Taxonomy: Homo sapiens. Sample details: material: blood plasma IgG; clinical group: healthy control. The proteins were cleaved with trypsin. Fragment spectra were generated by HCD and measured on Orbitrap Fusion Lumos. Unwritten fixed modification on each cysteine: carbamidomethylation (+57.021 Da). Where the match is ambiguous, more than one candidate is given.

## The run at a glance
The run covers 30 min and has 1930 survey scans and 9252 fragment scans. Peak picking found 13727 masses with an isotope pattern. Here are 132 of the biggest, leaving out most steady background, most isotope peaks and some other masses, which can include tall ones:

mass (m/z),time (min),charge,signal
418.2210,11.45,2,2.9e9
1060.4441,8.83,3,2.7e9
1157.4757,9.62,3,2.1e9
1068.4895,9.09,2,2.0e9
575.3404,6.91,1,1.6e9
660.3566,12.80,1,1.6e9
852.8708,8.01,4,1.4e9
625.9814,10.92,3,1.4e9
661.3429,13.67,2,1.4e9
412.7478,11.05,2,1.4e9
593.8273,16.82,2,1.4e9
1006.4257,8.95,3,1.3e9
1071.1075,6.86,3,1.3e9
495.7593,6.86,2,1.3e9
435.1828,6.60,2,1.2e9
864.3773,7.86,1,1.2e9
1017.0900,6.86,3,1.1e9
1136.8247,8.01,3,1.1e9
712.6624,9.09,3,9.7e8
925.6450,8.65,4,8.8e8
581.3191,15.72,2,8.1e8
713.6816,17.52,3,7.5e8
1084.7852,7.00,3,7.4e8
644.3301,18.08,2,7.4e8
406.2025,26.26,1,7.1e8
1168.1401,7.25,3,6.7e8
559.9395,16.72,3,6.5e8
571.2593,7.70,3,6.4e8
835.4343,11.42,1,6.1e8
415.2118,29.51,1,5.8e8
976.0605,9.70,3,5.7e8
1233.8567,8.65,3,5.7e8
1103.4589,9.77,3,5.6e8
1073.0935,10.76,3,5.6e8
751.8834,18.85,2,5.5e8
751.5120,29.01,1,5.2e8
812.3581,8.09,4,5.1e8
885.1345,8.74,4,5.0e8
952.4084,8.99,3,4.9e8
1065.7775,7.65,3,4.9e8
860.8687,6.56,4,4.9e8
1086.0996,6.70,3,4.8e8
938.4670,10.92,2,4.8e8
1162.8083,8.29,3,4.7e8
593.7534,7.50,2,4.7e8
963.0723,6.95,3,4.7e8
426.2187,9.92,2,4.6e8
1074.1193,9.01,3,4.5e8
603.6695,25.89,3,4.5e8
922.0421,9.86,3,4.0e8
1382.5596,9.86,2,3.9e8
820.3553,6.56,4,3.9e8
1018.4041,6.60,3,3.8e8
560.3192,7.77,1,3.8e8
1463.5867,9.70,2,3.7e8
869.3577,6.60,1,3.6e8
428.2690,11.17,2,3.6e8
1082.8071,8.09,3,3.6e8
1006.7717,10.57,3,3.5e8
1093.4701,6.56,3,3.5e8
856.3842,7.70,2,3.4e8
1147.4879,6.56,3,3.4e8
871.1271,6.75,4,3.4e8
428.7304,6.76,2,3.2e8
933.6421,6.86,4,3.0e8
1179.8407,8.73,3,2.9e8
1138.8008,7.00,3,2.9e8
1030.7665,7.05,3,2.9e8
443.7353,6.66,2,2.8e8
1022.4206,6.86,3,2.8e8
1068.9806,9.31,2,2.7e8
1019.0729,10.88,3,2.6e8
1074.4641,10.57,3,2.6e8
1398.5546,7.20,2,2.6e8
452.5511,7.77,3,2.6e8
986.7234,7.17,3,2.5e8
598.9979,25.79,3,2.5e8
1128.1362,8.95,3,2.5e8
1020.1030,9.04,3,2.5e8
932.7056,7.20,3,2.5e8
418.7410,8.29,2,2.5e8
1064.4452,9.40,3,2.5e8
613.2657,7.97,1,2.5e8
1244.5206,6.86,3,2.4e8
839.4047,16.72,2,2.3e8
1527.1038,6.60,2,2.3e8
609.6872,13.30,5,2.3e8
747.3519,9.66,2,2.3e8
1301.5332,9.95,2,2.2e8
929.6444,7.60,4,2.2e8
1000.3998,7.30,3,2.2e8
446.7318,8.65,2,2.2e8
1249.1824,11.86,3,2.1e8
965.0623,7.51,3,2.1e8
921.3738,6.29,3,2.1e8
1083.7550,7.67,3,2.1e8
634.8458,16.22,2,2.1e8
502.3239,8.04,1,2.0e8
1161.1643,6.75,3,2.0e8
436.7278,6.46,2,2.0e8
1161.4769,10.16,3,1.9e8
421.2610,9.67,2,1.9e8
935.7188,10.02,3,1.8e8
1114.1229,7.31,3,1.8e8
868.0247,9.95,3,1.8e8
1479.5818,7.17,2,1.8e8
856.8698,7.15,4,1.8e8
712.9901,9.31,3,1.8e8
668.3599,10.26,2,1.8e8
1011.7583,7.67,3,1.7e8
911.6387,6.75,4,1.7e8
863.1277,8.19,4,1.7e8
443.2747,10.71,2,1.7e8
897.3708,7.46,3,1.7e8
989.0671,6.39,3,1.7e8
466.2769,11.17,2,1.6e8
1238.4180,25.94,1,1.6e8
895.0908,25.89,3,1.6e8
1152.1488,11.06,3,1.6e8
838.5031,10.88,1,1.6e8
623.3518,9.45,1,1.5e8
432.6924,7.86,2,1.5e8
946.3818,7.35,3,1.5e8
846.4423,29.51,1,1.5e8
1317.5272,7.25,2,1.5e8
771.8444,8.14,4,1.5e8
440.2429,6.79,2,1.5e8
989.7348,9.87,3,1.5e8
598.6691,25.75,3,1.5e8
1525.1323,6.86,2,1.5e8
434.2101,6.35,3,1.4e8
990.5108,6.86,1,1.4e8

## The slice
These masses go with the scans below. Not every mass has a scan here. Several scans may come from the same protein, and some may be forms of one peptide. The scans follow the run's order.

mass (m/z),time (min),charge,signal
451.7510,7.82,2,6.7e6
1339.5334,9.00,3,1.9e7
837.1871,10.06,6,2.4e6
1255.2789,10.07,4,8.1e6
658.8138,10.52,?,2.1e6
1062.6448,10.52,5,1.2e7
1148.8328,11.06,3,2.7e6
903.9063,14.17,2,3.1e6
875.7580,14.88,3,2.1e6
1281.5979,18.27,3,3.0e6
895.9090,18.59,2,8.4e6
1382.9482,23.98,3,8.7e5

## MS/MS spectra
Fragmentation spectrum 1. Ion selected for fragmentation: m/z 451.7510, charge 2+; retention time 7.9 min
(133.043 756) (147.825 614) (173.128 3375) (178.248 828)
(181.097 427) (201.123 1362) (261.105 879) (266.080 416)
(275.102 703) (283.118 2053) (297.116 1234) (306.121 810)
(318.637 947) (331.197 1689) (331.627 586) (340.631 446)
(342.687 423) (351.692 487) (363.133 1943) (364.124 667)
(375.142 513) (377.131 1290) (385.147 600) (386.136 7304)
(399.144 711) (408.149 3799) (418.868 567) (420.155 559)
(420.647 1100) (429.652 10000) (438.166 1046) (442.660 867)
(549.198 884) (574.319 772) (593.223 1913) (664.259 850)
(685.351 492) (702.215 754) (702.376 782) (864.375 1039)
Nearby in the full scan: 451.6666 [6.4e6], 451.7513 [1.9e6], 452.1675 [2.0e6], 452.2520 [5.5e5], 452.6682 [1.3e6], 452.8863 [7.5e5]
Ion assignments: y3 at 331.197; y6 at 574.319; y7 at 702.376; y7^2 at 351.692; b2 at 201.123; y7-17 at 685.351; y7-18^2 at 342.687; a2 at 173.128
Putative peptide: SLQSGVPSK
Estimated probability: 0.55
Other possibilities: something else - 0.45
From: Immunoglobulin kappa variable 1-16 (IGKV1-16, P04430), if the peptide is right

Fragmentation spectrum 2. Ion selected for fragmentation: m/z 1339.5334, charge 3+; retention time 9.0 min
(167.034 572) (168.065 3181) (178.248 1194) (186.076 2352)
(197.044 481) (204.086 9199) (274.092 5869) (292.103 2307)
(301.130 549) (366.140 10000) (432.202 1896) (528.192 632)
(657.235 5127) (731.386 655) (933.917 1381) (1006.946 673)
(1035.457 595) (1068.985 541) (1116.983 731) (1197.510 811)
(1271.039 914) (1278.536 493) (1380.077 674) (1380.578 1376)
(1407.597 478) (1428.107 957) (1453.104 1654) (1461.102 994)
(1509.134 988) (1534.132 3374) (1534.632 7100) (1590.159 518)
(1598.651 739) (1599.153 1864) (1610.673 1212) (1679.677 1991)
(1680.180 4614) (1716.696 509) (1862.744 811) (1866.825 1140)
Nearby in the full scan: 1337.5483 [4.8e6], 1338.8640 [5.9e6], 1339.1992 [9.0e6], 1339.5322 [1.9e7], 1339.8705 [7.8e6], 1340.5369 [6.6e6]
Ion assignments: y3 at 432.202; y6 at 731.386; b2 at 301.130; HexNAc-2H2O oxonium at 168.065; HexNAc-H2O oxonium at 186.076; HexNAc oxonium at 204.086; NeuAc-H2O oxonium at 274.092; NeuAc oxonium at 292.103; HexHexNAc oxonium at 366.140; Hex2HexNAc oxonium at 528.192; HexHexNAcNeuAc oxonium at 657.235; Y1^2 at 933.917; Y1+Fuc^2 at 1006.946; Y2^2 at 1035.457; Y4^2 at 1197.510; Y5^2 at 1278.536; Y1 at 1866.825
Putative peptide: HYTN(HexNAc4Hex5Fuc1NeuAc2)SSQDVTVPCR with an M+2 precursor
Estimated probability: 0.90
From: Immunoglobulin alpha-2 heavy chain (P0DOX2) (or a close relative)

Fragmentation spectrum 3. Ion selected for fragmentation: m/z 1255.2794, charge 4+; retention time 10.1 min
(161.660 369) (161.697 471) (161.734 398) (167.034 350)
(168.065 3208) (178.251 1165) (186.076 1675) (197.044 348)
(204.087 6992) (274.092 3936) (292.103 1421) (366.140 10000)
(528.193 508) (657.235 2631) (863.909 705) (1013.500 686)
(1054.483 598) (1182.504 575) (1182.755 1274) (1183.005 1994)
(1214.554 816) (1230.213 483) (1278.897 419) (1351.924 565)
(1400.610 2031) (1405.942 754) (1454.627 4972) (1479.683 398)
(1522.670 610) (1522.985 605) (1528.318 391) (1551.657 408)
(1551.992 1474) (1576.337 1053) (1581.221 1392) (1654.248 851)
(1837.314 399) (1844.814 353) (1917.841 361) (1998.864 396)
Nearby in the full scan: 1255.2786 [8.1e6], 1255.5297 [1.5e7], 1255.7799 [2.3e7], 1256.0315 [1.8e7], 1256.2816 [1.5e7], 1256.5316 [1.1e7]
Ion assignments: no ion series assigned
Putative peptide: unknown

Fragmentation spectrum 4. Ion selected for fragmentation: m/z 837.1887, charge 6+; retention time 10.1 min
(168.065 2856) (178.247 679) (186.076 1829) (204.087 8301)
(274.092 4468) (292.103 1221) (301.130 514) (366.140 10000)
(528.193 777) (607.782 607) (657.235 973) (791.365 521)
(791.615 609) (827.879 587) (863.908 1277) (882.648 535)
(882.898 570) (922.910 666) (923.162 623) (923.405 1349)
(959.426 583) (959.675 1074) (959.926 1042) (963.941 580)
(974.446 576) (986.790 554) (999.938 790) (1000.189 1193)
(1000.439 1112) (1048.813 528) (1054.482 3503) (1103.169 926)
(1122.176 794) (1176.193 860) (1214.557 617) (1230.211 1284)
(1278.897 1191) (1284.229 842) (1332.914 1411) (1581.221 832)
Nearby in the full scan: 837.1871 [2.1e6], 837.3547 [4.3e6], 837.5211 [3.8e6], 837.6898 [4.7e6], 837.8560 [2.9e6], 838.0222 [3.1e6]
Ion assignments: no ion series assigned
Putative peptide: unidentified

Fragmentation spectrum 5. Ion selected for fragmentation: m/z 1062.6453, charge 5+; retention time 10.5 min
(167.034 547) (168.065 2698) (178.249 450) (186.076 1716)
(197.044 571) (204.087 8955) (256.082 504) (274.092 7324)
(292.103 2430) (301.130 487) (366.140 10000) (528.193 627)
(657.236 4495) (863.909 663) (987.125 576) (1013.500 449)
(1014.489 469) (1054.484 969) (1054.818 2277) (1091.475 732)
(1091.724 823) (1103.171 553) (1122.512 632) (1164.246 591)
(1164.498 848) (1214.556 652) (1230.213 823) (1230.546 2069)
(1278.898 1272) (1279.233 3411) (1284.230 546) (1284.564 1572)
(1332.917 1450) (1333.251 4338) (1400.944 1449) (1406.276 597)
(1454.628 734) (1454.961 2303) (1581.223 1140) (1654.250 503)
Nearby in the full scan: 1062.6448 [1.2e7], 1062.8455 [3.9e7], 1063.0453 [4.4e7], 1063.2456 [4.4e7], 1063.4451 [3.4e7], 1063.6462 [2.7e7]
Ion assignments: no ion series assigned
Putative peptide: no peptide assigned

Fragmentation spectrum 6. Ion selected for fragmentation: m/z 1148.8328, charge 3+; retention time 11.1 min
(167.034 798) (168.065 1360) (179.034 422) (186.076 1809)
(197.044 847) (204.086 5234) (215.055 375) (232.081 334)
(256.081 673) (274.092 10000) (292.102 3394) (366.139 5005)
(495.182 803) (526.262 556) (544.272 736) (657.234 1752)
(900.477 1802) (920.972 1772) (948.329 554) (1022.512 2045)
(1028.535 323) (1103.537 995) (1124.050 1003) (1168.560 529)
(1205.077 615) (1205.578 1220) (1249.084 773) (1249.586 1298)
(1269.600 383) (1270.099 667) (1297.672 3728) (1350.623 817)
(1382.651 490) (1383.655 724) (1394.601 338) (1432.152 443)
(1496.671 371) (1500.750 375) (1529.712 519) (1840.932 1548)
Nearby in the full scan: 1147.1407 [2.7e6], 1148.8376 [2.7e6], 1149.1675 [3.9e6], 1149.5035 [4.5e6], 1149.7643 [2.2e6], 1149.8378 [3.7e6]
Ion assignments: no ion series assigned
Putative peptide: unassigned

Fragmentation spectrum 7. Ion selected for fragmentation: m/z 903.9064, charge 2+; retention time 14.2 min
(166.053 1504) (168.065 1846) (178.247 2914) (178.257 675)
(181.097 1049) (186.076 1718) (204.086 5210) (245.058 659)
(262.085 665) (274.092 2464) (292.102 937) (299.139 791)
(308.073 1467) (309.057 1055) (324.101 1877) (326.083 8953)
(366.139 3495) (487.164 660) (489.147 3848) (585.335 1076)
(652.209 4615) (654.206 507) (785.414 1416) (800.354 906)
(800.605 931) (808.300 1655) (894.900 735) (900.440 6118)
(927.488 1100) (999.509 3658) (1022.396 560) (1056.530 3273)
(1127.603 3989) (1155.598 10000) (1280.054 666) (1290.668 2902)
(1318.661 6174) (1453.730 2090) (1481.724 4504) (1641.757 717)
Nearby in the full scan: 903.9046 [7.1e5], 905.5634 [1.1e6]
Ion assignments: y1 at 166.053; y2 at 326.083; y3 at 489.147; y4 at 652.209; y6 at 808.300; y8 at 1022.396; b5 at 585.335; b7 at 785.414; b8 at 900.440; b9 at 999.509; b10 at 1056.530; b11 at 1155.598; b12 at 1318.661; b13 at 1481.724; b14 at 1641.757; y2-64 at 262.085; y2-18 at 308.073; a11 at 1127.603; a12 at 1290.668; a13 at 1453.730; parent-18^2 at 894.900; int YC at 324.101; int YYC at 487.164
Putative peptide: ISRVEAEDVGVYYCM(ox)
Estimated probability: 0.99
From: Immunoglobulin kappa variable 2-30 (IGKV2-30, P06310) (or a close relative)

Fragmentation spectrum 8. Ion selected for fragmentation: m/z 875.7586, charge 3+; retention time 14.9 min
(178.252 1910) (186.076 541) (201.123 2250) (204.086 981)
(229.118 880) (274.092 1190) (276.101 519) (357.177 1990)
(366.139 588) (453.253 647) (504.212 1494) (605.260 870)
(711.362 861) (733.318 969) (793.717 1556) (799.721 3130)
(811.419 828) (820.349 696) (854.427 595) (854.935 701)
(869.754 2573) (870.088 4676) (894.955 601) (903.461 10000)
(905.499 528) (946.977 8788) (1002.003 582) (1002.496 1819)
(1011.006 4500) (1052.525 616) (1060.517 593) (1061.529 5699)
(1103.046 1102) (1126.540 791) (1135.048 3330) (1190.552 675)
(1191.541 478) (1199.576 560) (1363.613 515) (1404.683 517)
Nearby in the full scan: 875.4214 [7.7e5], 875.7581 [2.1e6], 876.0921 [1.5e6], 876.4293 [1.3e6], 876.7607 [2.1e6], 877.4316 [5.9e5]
Ion assignments: y7 at 905.499; y7^2 at 453.253; y13^2 at 711.362; y15^2 at 811.419; y16^2 at 854.935; y17^2 at 903.461; y18^2 at 946.977; y19^2 at 1011.006; y20^2 at 1061.529; y21^2 at 1135.048; y22^3 at 799.721; b2 at 229.118; b3 at 357.177; b4 at 504.212; b5 at 605.260; b6 at 733.318; b7 at 820.349; y9-17 at 1060.517; y13-17 at 1404.683; y17-17^2 at 894.955; y19-18^2 at 1002.003; y20-18^2 at 1052.525; y21-64^2 at 1103.046; y21-17^2 at 1126.540; a2 at 201.123; parent-64^3 at 854.427; parent-18^3 at 869.754; parent-17^3 at 870.088; int QM(ox) at 276.101
Putative peptide: DIQM(ox)TQSPSSLSASVGDRVTITCR
Estimated probability: 0.90
From: Immunoglobulin kappa variable 1-39 (IGKV1-39, P01597) (or a close relative)

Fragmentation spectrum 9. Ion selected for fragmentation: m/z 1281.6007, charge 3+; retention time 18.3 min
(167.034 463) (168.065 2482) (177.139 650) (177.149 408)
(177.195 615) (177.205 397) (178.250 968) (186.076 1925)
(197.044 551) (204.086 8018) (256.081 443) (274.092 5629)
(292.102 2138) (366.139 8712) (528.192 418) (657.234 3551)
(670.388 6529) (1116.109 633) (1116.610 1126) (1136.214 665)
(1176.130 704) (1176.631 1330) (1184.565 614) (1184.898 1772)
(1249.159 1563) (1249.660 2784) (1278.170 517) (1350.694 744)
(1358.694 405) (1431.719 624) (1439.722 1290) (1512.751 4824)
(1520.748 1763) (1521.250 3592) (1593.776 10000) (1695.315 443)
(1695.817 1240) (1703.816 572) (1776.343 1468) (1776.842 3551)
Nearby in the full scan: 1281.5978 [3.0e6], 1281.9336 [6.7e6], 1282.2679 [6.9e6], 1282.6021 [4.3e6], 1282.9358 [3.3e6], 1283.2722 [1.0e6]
Ion assignments: no ion series assigned
Putative peptide: no confident match

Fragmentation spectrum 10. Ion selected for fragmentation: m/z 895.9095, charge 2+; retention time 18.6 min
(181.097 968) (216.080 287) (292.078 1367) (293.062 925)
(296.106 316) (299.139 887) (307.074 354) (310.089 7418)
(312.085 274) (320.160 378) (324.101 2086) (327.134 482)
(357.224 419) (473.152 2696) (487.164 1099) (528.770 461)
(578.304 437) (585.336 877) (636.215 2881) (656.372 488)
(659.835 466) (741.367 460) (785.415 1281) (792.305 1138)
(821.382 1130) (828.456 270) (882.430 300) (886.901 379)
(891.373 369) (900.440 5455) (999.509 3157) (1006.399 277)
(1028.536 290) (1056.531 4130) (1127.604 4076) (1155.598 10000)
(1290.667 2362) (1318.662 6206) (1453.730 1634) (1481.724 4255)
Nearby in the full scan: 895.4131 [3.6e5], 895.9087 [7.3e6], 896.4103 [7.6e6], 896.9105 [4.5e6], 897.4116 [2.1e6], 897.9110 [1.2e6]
Compared with scan 7, this peptide measures about 15.99 Da lighter. Shared peaks include that scan's b5, b7, b8, b9, b10, b11, b12 and b13. Shifted by that mass: that scan's y2 to 310.089, y3 to 473.152, y4 to 636.215, y6 to 792.305, y8 to 1006.399.
Ion assignments: y2 at 310.089; y3 at 473.152; y4 at 636.215; y6 at 792.305; y7 at 891.373; y8 at 1006.399; b3 at 357.224; b5 at 585.336; b6 at 656.372; b7 at 785.415; b8 at 900.440; b9 at 999.509; b10 at 1056.531; b10^2 at 528.770; b11 at 1155.598; b11^2 at 578.304; b12 at 1318.662; b12^2 at 659.835; b13 at 1481.724; b13^2 at 741.367; b14^2 at 821.382; y2-18 at 292.078; b8-18 at 882.430; a10 at 1028.536; a11 at 1127.604; a12 at 1290.667; a13 at 1453.730; parent-18^2 at 886.901; int YC-28 at 296.106; int YY-28 at 299.139; int GVY at 320.160; int YC at 324.101; int YY at 327.134; int YYC at 487.164
Putative peptide: ISRVEAEDVGVYYCM
Estimated probability: 0.99
From: Immunoglobulin kappa variable 2-30 (IGKV2-30, P06310) (or a close relative)

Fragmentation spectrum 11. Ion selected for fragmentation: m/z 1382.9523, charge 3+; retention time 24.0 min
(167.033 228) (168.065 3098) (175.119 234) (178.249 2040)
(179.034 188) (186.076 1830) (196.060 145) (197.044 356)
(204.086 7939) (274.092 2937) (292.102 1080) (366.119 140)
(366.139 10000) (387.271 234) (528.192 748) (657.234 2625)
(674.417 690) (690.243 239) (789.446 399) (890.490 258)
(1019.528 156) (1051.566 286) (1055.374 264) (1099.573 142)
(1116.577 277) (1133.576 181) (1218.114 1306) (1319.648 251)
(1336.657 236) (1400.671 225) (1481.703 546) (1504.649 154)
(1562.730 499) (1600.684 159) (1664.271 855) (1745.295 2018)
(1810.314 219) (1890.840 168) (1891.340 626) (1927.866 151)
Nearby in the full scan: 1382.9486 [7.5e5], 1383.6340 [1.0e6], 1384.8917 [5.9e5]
Ion assignments: y1 at 175.119; y3 at 387.271; y6 at 674.417; y7 at 789.446; y8 at 890.490; y9 at 1019.528; y10 at 1133.576; b10 at 1099.573; HexNAc-2H2O oxonium at 168.065; HexNAc-H2O oxonium at 186.076; HexNAc oxonium at 204.086; NeuAc-H2O oxonium at 274.092; NeuAc oxonium at 292.102; HexHexNAc oxonium at 366.139; Hex2HexNAc oxonium at 528.192; HexHexNAcNeuAc oxonium at 657.234; Y0^2 at 1116.577; Y1^2 at 1218.114; Y2^2 at 1319.648; Y3^2 at 1400.671; Y4^2 at 1481.703; Y5^2 at 1562.730
Putative peptide: LDAPTNLQFVN(HexNAc4Hex5NeuAc1)ETDSTVLVR with an M+1 precursor
Estimated probability: 0.90
From: Fibronectin (FN1, P02751)

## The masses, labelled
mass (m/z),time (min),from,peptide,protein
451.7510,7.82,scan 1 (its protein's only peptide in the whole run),SLQSGVPSK (uncertain),"IGKV1-16, if the peptide is right (rests on one peptide)"
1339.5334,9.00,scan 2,HYTN(HexNAc4Hex5Fuc1NeuAc2)SSQDVTVPCR with an M+2 precursor,Immunoglobulin alpha-2 heavy chain (P0DOX2) (or a close relative)
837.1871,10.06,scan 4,unknown,-
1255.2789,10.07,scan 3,unknown,-
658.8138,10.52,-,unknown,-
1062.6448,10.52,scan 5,unknown,-
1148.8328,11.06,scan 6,unknown,-
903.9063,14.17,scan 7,ISRVEAEDVGVYYCM(ox),IGKV2-30 (or a close relative)
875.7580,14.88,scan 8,DIQM(ox)TQSPSSLSASVGDRVTITCR,IGKV1-39 (or a close relative)
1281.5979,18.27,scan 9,unknown,-
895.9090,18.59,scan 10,ISRVEAEDVGVYYCM,IGKV2-30 (or a close relative)
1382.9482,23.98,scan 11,LDAPTNLQFVN(HexNAc4Hex5NeuAc1)ETDSTVLVR with an M+1 precursor,FN1